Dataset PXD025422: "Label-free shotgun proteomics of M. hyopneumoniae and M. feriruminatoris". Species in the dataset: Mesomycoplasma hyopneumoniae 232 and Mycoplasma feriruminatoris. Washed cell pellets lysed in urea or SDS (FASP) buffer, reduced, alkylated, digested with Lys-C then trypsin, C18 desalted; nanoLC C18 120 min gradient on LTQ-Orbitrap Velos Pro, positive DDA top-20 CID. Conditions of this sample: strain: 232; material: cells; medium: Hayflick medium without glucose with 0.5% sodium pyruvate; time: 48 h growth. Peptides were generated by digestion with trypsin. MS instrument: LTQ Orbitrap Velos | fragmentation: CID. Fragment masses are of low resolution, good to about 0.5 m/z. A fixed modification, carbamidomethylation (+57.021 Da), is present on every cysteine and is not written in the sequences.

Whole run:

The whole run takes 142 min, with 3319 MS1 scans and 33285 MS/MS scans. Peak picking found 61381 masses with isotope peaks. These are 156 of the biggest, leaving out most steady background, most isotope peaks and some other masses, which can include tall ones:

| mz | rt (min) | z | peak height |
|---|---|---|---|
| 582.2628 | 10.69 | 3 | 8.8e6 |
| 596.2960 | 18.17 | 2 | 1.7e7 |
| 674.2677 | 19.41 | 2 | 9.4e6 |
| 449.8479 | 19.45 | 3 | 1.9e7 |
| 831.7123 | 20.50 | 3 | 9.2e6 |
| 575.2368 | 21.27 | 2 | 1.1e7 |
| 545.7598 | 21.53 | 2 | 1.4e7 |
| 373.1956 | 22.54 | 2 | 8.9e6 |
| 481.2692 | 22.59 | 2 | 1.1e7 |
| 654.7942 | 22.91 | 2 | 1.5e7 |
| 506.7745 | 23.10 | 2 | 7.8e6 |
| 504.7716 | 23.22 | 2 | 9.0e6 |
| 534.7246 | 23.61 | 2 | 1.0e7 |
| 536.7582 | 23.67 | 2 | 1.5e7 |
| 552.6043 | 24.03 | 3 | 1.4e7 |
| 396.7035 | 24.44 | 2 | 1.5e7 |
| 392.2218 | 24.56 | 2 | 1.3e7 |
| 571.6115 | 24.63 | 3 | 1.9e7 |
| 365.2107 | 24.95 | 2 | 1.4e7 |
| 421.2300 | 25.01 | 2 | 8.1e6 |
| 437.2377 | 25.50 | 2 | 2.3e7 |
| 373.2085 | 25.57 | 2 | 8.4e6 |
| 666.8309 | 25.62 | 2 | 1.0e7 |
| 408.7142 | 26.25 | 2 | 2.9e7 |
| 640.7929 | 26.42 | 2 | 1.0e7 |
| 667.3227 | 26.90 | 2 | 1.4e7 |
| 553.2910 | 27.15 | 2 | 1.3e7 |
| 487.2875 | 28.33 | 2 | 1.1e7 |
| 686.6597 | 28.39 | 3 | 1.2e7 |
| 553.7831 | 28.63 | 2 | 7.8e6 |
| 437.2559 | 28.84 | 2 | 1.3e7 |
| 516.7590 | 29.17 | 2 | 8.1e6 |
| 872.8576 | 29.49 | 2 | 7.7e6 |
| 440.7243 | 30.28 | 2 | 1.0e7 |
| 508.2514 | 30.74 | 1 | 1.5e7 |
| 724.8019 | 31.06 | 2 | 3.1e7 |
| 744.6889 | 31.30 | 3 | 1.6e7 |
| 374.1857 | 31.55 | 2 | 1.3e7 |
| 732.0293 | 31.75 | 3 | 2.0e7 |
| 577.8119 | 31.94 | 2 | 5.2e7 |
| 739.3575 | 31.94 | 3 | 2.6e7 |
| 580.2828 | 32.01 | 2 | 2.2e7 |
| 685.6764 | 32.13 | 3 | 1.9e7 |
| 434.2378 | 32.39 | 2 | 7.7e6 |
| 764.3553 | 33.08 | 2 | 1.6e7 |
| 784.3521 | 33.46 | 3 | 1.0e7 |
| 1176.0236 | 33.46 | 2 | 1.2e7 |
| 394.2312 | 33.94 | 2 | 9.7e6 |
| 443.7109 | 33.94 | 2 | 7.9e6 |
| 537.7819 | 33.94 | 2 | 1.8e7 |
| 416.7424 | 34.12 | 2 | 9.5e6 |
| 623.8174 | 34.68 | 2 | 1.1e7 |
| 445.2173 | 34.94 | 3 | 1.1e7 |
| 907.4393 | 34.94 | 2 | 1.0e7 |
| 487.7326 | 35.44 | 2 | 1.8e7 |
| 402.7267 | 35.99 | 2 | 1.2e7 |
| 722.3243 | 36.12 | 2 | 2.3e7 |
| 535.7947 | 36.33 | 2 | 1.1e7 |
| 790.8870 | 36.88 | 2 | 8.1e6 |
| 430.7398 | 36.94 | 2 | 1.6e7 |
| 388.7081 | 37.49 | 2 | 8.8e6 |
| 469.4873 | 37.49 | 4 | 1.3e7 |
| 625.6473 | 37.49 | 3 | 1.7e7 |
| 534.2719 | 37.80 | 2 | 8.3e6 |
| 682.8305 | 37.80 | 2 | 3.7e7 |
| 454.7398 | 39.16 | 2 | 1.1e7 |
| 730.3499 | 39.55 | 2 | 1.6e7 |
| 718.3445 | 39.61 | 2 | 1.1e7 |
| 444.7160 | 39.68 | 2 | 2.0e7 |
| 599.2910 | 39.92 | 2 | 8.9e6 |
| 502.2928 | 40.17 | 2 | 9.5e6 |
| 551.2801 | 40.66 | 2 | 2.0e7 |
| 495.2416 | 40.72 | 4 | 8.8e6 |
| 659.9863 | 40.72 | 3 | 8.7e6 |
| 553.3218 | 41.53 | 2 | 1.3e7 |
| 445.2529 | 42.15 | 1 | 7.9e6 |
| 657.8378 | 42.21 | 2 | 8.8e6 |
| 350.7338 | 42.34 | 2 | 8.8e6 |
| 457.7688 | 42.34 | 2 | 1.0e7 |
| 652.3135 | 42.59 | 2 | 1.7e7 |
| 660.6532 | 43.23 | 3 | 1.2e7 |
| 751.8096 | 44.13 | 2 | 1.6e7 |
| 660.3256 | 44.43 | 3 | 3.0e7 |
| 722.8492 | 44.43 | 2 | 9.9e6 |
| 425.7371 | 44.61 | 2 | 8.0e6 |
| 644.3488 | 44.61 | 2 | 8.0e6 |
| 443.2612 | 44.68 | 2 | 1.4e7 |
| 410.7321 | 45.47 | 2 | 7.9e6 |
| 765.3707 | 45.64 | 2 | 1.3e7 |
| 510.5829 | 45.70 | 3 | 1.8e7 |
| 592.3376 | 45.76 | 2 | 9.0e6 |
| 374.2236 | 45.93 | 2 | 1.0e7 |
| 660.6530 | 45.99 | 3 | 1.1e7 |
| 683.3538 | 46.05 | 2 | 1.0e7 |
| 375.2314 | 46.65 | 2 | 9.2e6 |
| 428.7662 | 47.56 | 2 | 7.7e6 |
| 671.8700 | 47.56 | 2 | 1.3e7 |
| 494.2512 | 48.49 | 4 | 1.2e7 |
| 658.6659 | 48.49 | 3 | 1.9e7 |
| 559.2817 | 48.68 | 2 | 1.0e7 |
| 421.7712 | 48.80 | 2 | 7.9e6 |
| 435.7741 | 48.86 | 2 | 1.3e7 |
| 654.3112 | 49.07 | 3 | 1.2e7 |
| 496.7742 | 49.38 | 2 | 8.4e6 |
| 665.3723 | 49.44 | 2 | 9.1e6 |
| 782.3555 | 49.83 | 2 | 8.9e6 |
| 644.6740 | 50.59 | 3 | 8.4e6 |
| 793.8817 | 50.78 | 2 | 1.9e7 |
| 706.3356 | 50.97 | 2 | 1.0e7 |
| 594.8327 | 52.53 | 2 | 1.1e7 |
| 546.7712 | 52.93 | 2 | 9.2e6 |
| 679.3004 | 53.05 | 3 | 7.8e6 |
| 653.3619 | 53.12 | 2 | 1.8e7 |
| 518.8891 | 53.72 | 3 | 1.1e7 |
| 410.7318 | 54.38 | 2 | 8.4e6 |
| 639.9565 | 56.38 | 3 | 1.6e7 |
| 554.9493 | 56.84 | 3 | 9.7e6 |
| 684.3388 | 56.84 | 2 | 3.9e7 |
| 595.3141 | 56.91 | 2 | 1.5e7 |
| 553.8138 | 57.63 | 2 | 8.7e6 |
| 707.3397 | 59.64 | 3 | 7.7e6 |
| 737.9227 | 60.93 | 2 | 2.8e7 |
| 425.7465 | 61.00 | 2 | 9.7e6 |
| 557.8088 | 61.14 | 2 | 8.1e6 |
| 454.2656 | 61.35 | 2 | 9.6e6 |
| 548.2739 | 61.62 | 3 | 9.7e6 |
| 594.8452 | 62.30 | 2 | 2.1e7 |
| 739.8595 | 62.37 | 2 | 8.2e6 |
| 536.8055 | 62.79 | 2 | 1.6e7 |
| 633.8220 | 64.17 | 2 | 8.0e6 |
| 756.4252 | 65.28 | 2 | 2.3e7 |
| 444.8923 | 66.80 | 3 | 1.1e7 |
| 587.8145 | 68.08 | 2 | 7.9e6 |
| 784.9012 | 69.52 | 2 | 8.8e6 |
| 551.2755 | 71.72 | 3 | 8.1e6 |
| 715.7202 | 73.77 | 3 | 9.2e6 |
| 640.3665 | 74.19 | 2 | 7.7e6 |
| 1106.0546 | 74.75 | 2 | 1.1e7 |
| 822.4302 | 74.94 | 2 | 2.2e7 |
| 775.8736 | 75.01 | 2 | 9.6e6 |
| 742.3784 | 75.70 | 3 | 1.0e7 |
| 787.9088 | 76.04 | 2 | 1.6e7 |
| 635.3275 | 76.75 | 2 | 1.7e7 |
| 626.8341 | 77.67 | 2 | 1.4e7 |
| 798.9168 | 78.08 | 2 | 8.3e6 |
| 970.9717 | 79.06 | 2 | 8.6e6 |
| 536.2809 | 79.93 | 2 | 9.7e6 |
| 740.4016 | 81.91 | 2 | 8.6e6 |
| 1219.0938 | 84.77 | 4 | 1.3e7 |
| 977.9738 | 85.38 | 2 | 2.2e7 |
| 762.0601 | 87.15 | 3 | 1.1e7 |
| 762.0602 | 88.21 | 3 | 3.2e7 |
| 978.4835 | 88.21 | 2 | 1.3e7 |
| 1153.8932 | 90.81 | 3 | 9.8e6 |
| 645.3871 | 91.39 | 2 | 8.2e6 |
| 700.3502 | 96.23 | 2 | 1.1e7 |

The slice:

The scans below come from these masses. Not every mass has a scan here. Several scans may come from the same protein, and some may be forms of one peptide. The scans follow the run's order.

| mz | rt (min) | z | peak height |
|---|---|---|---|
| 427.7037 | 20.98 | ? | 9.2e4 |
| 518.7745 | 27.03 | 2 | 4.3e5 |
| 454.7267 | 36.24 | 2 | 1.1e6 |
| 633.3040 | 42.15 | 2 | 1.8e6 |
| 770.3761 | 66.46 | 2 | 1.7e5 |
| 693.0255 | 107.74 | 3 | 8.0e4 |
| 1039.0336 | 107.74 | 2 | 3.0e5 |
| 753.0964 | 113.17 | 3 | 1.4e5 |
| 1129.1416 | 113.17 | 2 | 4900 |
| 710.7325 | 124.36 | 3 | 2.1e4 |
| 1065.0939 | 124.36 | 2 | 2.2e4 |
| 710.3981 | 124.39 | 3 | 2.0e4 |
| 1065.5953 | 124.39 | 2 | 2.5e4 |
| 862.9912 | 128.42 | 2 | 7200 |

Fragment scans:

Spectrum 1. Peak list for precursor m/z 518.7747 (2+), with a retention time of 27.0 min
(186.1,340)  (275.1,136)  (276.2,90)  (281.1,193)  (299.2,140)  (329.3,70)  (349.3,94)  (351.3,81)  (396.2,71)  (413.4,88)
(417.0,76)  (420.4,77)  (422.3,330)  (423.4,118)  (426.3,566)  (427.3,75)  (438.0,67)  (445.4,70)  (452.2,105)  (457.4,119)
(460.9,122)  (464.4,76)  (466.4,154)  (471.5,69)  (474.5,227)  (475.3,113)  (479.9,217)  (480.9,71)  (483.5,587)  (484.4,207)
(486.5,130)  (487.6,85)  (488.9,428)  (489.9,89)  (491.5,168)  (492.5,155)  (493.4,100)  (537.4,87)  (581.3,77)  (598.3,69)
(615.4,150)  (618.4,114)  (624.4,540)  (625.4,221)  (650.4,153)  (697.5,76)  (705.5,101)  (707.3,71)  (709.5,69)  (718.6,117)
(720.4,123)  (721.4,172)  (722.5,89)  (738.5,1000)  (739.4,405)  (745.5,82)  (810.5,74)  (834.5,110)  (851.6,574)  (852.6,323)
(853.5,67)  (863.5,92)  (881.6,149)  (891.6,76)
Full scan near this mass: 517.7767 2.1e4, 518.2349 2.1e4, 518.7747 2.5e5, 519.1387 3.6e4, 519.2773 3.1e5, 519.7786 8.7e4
ID: ANLNSDFKK
Confidence: 99%
Competing matches: none
Assigned peaks:
y2: 275.1
y3: 422.3
y4: 537.4
y5: 624.4
y6: 738.5
y7: 851.6
y7++: 426.3
y8++: 483.5
b2: 186.1
b3: 299.2
b4: 413.4
b6: 615.4
y6-H2O: 720.4
y6-NH3: 721.4
y7-NH3: 834.5
b3-H2O: 281.1
b4-NH3: 396.2
b6-NH3: 598.3
b7-NH3: 745.5
y3 M+1: 423.4
y5 M+1: 625.4
y6-NH3 M+1: 722.5
y6 M+1: 739.4
y7 M+1: 852.6

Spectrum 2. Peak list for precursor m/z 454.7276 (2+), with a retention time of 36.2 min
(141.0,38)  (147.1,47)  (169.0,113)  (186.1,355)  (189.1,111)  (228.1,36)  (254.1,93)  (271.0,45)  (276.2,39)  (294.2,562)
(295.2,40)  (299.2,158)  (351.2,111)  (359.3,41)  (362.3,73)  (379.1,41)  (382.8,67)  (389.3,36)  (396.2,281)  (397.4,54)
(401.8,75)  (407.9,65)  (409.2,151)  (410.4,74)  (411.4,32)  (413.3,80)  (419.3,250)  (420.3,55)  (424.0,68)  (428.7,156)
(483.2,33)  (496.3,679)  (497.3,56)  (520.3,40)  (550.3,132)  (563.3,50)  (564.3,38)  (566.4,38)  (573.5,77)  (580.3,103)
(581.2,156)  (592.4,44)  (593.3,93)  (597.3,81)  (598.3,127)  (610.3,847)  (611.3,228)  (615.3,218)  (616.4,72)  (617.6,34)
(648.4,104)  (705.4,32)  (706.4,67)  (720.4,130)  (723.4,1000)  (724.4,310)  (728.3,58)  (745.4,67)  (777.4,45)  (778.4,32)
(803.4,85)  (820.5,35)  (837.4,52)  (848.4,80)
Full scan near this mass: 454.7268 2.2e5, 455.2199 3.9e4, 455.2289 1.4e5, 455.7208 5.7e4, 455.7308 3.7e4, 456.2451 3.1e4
Relative to scan 1, the neutral mass is about 128.09 Da lighter. Shared peaks include scan 1's b2, b3, b4 and b6. Moved by the same mass: scan 1's y2 to 147.1 (y1 here), y3 to 294.2 (y2 here), y4 to 409.2 (y3 here), y5 to 496.3 (y4 here), y6 to 610.3 (y5 here).
ID: ANLNSDFK
Confidence: 99%
Competing matches: none
Assigned peaks:
y1: 147.1
y2: 294.2
y3: 409.2
y4: 496.3
y5: 610.3
y6: 723.4
y6++: 362.3
y7: 837.4
y7++: 419.3
b2: 186.1
b3: 299.2
b4: 413.3
b6: 615.3
y2-H2O: 276.2
y5-NH3: 593.3
y6-H2O: 705.4
y6-NH3: 706.4
y7-NH3: 820.5
b2-NH3: 169.0
b4-NH3: 396.2
b5-NH3: 483.2
b6-H2O: 597.3
b6-NH3: 598.3
b4-NH3 M+1: 397.4
y4 M+1: 497.3
y5 M+1: 611.3
b6 M+1: 616.4
y6 M+1: 724.4

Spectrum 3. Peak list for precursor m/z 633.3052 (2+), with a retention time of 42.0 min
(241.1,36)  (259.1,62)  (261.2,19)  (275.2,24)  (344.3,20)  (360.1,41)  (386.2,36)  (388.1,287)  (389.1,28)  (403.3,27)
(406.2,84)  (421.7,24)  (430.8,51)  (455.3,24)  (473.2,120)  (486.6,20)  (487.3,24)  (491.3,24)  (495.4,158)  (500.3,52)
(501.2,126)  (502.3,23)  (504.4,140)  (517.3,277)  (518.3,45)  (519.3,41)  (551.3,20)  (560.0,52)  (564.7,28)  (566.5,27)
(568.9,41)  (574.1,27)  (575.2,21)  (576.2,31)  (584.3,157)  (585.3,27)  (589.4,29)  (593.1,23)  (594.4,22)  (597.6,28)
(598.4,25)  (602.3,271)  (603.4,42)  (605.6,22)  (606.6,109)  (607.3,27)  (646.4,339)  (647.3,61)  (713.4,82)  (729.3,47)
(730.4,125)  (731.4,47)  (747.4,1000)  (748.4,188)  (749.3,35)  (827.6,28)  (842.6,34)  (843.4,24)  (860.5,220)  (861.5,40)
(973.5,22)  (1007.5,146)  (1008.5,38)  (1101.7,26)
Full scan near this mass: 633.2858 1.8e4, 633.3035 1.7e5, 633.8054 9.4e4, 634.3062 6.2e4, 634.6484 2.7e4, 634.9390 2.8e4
ID: EEFLTENQQK
Confidence: 99%
Competing matches: none
Assigned peaks:
y2: 275.2
y3: 403.3
y4: 517.3
y5: 646.4
y6: 747.4
y7: 860.5
y7++: 430.8
y8: 1007.5
y8++: 504.4
y9++: 568.9
b2: 259.1
b3: 406.2
b4: 519.3
b6: 749.3
y3-NH3: 386.2
y4-NH3: 500.3
y6-H2O: 729.3
y6-NH3: 730.4
y7-H2O: 842.6
y8-H2O++: 495.4
b2-H2O: 241.1
b3-H2O: 388.1
b4-H2O: 501.2
b5-H2O: 602.3
b8-H2O: 973.5
a4: 491.3
y4 M+1: 518.3
b5-H2O M+1: 603.4
y5 M+1: 647.3
y6 M+1: 748.4
y7 M+1: 861.5
y8 M+1: 1008.5

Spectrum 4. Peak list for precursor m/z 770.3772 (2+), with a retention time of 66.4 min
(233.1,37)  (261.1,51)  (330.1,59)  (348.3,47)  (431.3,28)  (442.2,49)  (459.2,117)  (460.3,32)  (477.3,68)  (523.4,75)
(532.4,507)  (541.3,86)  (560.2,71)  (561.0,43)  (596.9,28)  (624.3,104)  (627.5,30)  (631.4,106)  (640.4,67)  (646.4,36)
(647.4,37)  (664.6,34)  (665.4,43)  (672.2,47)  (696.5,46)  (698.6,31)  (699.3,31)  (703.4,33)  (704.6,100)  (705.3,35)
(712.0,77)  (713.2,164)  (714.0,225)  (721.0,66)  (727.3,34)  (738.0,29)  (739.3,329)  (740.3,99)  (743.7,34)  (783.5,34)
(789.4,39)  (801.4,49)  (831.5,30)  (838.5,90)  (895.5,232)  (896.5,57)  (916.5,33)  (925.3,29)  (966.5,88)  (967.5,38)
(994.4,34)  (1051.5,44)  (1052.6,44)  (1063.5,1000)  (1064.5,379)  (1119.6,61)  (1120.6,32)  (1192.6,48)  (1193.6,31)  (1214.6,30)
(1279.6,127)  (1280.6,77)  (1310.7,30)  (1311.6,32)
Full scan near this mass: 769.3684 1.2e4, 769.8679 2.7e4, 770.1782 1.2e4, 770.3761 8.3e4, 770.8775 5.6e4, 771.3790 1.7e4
ID: LFSEPAGVDSNTFR
Confidence: 99%
Competing matches: none
Assigned peaks:
y5: 624.3
y6: 739.3
y7: 838.5
y8: 895.5
y9: 966.5
y10: 1063.5
y10++: 532.4
y11: 1192.6
y11++: 596.9
y12: 1279.6
y12++: 640.4
y13++: 714.0
b2: 261.1
b3: 348.3
b4: 477.3
b8: 801.4
b9: 916.5
y12-H2O++: 631.4
b3-H2O: 330.1
b4-H2O: 459.2
b6-H2O: 627.5
b8-H2O: 783.5
a2: 233.1
b4-H2O M+1: 460.3
y6 M+1: 740.3
y8 M+1: 896.5
y9 M+1: 967.5
y10 M+1: 1064.5
y11 M+1: 1193.6
y12 M+1: 1280.6

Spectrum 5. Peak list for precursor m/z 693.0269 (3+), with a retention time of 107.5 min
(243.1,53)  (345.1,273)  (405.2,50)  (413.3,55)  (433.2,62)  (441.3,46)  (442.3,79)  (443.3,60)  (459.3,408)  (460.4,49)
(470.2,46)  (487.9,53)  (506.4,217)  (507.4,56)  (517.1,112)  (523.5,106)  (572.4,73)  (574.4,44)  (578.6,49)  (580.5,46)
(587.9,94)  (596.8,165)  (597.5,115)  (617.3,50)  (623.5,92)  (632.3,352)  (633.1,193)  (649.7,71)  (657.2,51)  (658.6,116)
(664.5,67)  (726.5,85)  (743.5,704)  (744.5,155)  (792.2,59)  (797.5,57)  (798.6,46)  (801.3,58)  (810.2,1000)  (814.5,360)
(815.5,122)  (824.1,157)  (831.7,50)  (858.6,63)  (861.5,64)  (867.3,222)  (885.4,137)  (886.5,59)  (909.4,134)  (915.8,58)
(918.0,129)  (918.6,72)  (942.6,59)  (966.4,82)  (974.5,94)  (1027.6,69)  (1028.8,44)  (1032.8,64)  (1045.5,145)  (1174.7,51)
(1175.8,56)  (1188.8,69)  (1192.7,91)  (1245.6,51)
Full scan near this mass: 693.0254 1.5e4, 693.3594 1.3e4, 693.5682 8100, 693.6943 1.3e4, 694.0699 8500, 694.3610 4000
ID: LESTPADFLAFAAGNLNPTK
Confidence: 99%
Competing matches: none
Assigned peaks:
y3: 345.1
y4: 459.3
y5: 572.4
y7: 743.5
y8: 814.5
y9: 885.4
y10++: 517.1
y16++: 824.1
y18++: 918.0
b2: 243.1
b8: 861.5
b9: 974.5
b10: 1045.5
b10++: 523.5
b11: 1192.7
b11++: 596.8
b12++: 632.3
b16++: 810.2
b19++: 966.4
y4-H2O: 441.3
y4-NH3: 442.3
y8-NH3: 797.5
b11-H2O: 1174.7
b11-H2O++: 587.9
b12-H2O: 1245.6
b12-H2O++: 623.5
b17++ or y9-H2O: 867.3
y4 M+1: 460.4
y7 M+1: 744.5
y8 M+1: 815.5
y9 M+1: 886.5

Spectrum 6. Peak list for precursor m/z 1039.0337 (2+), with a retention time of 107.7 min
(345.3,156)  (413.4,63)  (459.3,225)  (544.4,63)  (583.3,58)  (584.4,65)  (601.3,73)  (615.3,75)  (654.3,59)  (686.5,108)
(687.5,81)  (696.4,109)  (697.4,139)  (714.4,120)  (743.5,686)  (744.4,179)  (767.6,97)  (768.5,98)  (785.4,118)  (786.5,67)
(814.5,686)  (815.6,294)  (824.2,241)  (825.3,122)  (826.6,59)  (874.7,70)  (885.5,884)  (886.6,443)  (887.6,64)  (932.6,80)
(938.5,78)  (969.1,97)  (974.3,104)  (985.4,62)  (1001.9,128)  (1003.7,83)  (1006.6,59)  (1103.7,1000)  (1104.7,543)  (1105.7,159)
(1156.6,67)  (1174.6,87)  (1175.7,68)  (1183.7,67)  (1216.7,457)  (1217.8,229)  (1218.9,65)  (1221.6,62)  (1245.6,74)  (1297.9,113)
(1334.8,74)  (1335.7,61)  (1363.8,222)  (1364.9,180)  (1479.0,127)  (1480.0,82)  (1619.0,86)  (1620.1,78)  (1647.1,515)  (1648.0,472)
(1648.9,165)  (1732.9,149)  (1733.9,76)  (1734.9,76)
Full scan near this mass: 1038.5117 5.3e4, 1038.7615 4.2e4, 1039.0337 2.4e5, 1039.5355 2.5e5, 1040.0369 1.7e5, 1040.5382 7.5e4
Same neutral mass as scan 5, in a different charge state and at about the same time. The peaks in common include that scan's y3, y4, y7, y8, y9 and y16++.
ID: LESTPADFLAFAAGNLNPTK
Confidence: 99%
Competing matches: none
Assigned peaks:
y3: 345.3
y4: 459.3
y6: 686.5
y7: 743.5
y8: 814.5
y9: 885.5
y11: 1103.7
y12: 1216.7
y13: 1363.8
y14: 1479.0
y16: 1647.1
y16++: 824.2
y17++: 874.7
b7: 714.4
b13: 1334.8
b17: 1732.9
b4-H2O: 413.4
b7-H2O: 696.4
b11-H2O: 1174.6
b12-H2O: 1245.6
y7 M+1: 744.4
y8 M+1: 815.6
y9 M+1: 886.6
y11 M+1: 1104.7
b11-H2O M+1: 1175.7
y12 M+1: 1217.8
b13 M+1: 1335.7
y13 M+1: 1364.9
y14 M+1: 1480.0
y16 M+1: 1648.0
b17 M+1: 1733.9

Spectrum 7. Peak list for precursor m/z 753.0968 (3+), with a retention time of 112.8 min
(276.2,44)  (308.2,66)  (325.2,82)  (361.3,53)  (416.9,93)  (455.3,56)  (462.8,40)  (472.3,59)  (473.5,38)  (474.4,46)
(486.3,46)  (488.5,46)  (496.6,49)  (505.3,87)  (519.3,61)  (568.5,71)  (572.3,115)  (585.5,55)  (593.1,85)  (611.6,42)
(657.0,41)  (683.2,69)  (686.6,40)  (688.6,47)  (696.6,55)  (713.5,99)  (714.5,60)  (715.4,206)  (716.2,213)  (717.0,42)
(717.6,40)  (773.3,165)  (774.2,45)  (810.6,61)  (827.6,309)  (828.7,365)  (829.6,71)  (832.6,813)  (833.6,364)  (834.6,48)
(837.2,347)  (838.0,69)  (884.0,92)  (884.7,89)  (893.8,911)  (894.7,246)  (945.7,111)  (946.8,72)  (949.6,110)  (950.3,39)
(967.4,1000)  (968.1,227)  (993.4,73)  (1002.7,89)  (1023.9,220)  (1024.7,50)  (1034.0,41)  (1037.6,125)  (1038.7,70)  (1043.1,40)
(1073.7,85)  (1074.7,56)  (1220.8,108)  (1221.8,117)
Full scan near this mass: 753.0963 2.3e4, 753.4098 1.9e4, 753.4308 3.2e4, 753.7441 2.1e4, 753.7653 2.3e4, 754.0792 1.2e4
ID: NPLFLQNPIFQIPLAEFKK
Confidence: 99%
Competing matches: none
Assigned peaks:
y7: 832.6
y7++: 416.9
y8: 945.7
y9: 1073.7
y10: 1220.8
y12++: 716.2
y13++: 773.3
y14++: 837.2
y15++: 893.8
y16++: 967.4
y17++: 1023.9
y18+++: 715.4
b3: 325.2
b4: 472.3
b5: 585.5
b6: 713.5
b7: 827.6
b9: 1037.6
b9++: 519.3
b10++: 593.1
b11++: 657.0
y6-H2O: 717.6
y15-H2O++: 884.7
b3-NH3: 308.2
b4-NH3: 455.3
b5-NH3: 568.5
b6 M+1: 714.5
y7 M+1: 833.6
y8 M+1: 946.8
b9 M+1: 1038.7
y9 M+1: 1074.7

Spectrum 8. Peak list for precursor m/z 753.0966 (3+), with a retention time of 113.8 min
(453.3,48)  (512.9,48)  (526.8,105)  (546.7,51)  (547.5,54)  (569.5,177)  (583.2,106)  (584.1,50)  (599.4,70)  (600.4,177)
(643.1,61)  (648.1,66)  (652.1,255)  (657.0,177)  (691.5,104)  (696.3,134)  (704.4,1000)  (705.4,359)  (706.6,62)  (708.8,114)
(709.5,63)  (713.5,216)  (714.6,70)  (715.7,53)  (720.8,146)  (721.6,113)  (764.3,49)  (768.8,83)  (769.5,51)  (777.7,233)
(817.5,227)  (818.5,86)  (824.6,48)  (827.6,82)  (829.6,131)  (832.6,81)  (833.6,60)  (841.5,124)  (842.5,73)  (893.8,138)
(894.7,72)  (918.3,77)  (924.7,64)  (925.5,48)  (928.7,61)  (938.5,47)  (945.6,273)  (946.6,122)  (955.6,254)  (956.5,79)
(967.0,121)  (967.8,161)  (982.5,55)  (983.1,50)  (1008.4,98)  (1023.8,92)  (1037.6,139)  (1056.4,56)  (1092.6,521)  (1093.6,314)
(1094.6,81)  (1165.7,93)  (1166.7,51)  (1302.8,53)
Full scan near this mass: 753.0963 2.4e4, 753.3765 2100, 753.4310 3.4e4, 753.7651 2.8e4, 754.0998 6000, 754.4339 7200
ID: KNPLFLQNPIFQIPLAEFK
Confidence: 99%
Competing matches: none
Assigned peaks:
y6: 704.4
y7: 817.5
y8: 945.6
y9: 1092.6
y9++: 546.7
y11: 1302.8
y11++: 652.1
y14++: 829.6
y17++: 1008.4
b4: 453.3
b5: 600.4
b6: 713.5
b7: 841.5
b8: 955.6
b9++: 526.8
b10: 1165.7
b11++: 657.0
b12++: 720.8
b13++: 777.7
b16++: 918.3
b17++: 982.5
b6-NH3: 696.3
b7-NH3: 824.6
b8-NH3: 938.5
y6 M+1: 705.4
b6 M+1: 714.6
y7 M+1: 818.5
b7 M+1: 842.5
y8 M+1: 946.6
b8 M+1: 956.5
y9 M+1: 1093.6
b10 M+1: 1166.7

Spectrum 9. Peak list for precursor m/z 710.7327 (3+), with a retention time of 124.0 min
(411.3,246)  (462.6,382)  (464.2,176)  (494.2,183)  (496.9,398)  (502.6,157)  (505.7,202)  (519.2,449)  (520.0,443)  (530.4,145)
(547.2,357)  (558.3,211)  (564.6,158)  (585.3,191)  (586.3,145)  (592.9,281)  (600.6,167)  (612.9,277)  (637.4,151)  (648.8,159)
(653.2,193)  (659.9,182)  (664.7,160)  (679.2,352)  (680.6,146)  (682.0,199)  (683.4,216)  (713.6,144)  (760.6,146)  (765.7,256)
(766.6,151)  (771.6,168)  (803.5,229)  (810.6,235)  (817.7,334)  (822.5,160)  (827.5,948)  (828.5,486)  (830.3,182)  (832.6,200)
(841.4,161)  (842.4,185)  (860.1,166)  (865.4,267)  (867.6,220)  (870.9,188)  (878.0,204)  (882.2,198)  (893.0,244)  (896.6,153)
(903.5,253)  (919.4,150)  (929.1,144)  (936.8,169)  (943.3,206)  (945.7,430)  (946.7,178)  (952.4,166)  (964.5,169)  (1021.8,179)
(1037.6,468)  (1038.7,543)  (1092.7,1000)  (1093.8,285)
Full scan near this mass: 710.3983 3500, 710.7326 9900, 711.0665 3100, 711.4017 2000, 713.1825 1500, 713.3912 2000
ID: NPLFLQNPIFQIPLAEFK with an M+1 precursor
Confidence: 70%
Competing matches: another sequence or form (30%)
Assigned peaks:
y7: 817.7
y8: 945.7
y9: 1092.7
y9++: 547.2
b7: 827.5
b9: 1037.6
b9++: 519.2
b10++: 592.9
a8: 896.6
b6 or b12++: 713.6
b7 M+1: 828.5
y8 M+1: 946.7
y9 M+1: 1093.8

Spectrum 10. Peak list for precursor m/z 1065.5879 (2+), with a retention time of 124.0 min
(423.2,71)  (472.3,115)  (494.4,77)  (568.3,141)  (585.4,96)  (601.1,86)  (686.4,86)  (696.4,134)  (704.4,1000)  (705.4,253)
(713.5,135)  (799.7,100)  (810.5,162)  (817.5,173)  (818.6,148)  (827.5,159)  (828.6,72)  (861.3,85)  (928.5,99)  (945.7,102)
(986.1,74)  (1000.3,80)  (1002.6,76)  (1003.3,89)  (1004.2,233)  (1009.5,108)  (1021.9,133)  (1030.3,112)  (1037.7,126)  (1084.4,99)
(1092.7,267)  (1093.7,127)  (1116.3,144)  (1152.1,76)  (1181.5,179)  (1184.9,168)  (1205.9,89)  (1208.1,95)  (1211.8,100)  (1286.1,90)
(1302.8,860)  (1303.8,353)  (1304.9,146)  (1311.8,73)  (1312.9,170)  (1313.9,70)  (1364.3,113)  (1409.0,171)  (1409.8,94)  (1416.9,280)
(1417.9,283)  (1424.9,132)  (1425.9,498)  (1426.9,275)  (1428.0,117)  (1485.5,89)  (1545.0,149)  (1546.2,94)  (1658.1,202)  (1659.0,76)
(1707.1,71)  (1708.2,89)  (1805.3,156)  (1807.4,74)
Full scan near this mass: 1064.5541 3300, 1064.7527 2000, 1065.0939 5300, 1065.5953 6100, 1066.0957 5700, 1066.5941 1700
ID: NPLFLQNPIFQIPLAEFK with an M+1 precursor
Confidence: 85%
Competing matches: another sequence or form (15%)
Assigned peaks:
y3: 423.2
y4: 494.4
y6: 704.4
y7: 817.5
y8: 945.7
y9: 1092.7
y10: 1205.9
y11: 1302.8
y12: 1416.9
y13: 1545.0
y14: 1658.1
b4: 472.3
b5: 585.4
b6: 713.5
b7: 827.5
b9: 1037.7
b10: 1184.9
b11: 1312.9
b12: 1425.9
b15: 1707.1
y6-H2O: 686.4
y8-NH3: 928.5
b5-NH3: 568.3
b6-NH3: 696.4
b7-NH3: 810.5
y7-H2O or a7: 799.7
y6 M+1: 705.4
b7 M+1: 828.6
y9 M+1: 1093.7
y11 M+1: 1303.8
b11 M+1: 1313.9
y12 M+1: 1417.9
b12 M+1: 1426.9
y13 M+1: 1546.2
y14 M+1: 1659.0
b15 M+1: 1708.2

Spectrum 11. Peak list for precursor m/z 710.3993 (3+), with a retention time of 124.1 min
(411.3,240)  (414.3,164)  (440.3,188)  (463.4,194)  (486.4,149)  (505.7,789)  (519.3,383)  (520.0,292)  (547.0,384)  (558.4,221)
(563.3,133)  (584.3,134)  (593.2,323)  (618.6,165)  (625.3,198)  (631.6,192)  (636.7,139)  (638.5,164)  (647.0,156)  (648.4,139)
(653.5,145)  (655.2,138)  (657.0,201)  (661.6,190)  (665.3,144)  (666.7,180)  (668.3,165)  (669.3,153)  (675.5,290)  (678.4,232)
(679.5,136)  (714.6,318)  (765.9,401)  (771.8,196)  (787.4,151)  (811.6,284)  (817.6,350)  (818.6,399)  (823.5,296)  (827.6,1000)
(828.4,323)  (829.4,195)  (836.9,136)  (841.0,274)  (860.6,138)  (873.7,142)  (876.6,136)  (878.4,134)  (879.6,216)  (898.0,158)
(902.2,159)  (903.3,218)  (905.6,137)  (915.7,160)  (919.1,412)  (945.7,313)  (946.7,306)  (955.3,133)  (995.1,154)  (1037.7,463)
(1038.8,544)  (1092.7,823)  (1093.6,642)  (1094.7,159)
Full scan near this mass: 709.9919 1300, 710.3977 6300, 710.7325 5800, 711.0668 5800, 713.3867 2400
Against scan 8, this peptide measures about 128.09 Da lighter. Shared peaks include scan 8's y7, y8, y9 and y9++. Shifted by that mass, divided by the ion's charge: that scan's b8 to 827.6 (b7 here), b10 to 1037.7 (b9 here), b11++ to 593.2 (b10++ here), b12++ to 657.0 (b11++ here).
ID: NPLFLQNPIFQIPLAEFK
Confidence: 90%
Competing matches: none
Assigned peaks:
y7: 817.6
y8: 945.7
y9: 1092.7
y9++: 547.0
y15++: 903.3
b7: 827.6
b9: 1037.7
b9++: 519.3
b10++: 593.2
b11++: 657.0
b14++: 818.6
b7 M+1: 828.4
y9 M+1: 1093.6

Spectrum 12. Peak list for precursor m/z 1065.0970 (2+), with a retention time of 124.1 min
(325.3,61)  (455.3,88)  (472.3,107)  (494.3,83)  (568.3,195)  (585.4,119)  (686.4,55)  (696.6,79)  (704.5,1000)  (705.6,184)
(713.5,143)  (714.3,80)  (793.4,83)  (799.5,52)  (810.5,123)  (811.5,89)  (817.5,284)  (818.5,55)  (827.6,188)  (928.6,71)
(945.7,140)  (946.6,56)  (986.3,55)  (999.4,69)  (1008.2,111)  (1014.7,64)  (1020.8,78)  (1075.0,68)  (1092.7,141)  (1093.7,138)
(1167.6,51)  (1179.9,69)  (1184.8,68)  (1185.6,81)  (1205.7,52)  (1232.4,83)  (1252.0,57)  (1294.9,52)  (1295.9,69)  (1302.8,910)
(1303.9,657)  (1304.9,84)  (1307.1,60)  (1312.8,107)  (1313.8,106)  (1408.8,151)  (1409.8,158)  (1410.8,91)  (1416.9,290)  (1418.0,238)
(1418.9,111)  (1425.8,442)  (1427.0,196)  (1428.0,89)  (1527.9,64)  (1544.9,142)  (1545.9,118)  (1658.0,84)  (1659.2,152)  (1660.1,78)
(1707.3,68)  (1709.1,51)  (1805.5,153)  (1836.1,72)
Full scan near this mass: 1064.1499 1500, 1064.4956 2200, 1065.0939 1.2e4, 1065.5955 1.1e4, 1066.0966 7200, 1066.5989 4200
Same neutral mass as scan 11, at another charge and at about the same time. Shared peaks include that scan's b7, y7, y8 and y9.
ID: NPLFLQNPIFQIPLAEFK
Confidence: 99%
Competing matches: none
Assigned peaks:
y4: 494.3
y6: 704.5
y7: 817.5
y8: 945.7
y9: 1092.7
y10: 1205.7
y11: 1302.8
y12: 1416.9
y13: 1544.9
y14: 1658.0
y17++: 1008.2
b3: 325.3
b4: 472.3
b5: 585.4
b6: 713.5
b7: 827.6
b10: 1184.8
b11: 1312.8
b12: 1425.8
b16: 1836.1
y6-H2O: 686.4
y8-NH3: 928.6
y13-NH3: 1527.9
y17-H2O++: 999.4
b4-NH3: 455.3
b5-NH3: 568.3
b6-NH3: 696.6
b7-NH3: 810.5
b9-NH3: 1020.8
b10-NH3: 1167.6
b11-H2O: 1294.9
b12-NH3: 1408.8
y6 M+1: 705.6
b6 M+1: 714.3
y7 M+1: 818.5
y8 M+1: 946.6
y11 M+1: 1303.9
b11 M+1: 1313.8
b12-NH3 M+1: 1409.8
y12 M+1: 1418.0
b12 M+1: 1427.0
y13 M+1: 1545.9

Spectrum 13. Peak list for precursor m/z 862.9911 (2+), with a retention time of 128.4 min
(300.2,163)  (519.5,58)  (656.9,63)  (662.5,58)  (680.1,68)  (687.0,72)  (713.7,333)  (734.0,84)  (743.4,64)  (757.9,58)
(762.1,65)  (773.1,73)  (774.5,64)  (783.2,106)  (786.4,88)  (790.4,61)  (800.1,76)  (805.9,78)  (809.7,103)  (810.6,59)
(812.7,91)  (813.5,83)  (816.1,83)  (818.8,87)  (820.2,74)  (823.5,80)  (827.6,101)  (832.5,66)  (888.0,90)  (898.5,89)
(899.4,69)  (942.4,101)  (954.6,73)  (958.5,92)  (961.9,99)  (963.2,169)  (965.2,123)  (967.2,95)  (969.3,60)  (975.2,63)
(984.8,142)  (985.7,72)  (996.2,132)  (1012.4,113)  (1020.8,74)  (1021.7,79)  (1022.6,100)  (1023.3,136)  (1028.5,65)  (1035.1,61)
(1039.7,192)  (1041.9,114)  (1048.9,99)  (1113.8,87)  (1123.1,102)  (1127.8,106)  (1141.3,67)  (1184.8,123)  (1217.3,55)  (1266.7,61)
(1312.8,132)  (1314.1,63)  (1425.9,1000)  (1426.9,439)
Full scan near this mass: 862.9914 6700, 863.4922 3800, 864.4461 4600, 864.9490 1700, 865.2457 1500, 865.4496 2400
Compared with scan 12, the neutral mass is about 404.21 Da lighter. Shared peaks include scan 12's b6, b7, b10, b11 and b12. Moved by the same mass: scan 12's y6 to 300.2 (y3 here), y11 to 898.5 (y8 here).
ID: NPLFLQNPIFQIPLA
Confidence: 85%
Competing matches: another sequence or form (15%)
Assigned peaks:
y3: 300.2
y8: 898.5
b6: 713.7
b7: 827.6
b10: 1184.8
b11: 1312.8
b12: 1425.9
b9-NH3: 1020.8
b12 M+1: 1426.9

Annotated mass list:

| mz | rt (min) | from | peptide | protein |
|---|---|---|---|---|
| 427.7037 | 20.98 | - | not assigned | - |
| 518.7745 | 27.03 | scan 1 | ANLNSDFKK | mhp377 |
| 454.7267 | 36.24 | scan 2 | ANLNSDFK | mhp377 |
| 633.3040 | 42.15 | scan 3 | EEFLTENQQK | mhp377 |
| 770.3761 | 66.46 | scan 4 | LFSEPAGVDSNTFR | mhp377 |
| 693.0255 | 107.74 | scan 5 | LESTPADFLAFAAGNLNPTK | mhp377 |
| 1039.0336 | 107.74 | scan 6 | LESTPADFLAFAAGNLNPTK | mhp377 |
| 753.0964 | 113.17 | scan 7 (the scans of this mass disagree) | NPLFLQNPIFQIPLAEFKK | mhp377 |
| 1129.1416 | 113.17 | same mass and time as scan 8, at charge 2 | KNPLFLQNPIFQIPLAEFK | mhp377 |
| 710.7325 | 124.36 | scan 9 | NPLFLQNPIFQIPLAEFK with an M+1 precursor (uncertain) | mhp377, if the peptide is right |
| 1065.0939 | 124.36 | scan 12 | NPLFLQNPIFQIPLAEFK | mhp377 |
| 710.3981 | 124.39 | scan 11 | NPLFLQNPIFQIPLAEFK | mhp377 |
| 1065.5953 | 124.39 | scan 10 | NPLFLQNPIFQIPLAEFK with an M+1 precursor | mhp377 |
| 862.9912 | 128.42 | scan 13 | NPLFLQNPIFQIPLA | mhp377 |

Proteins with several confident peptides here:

- Scans 1, 2, 3, 4, 5, 6, 7, 8, 10, 11, 12 and 13: 9 peptides of Lipoprotein (mhp377, Q600S7, Mesomycoplasma hyopneumoniae). These scans cover residues 602-659 and 669-682 of its 737 residues. Scan 9 may belong here too.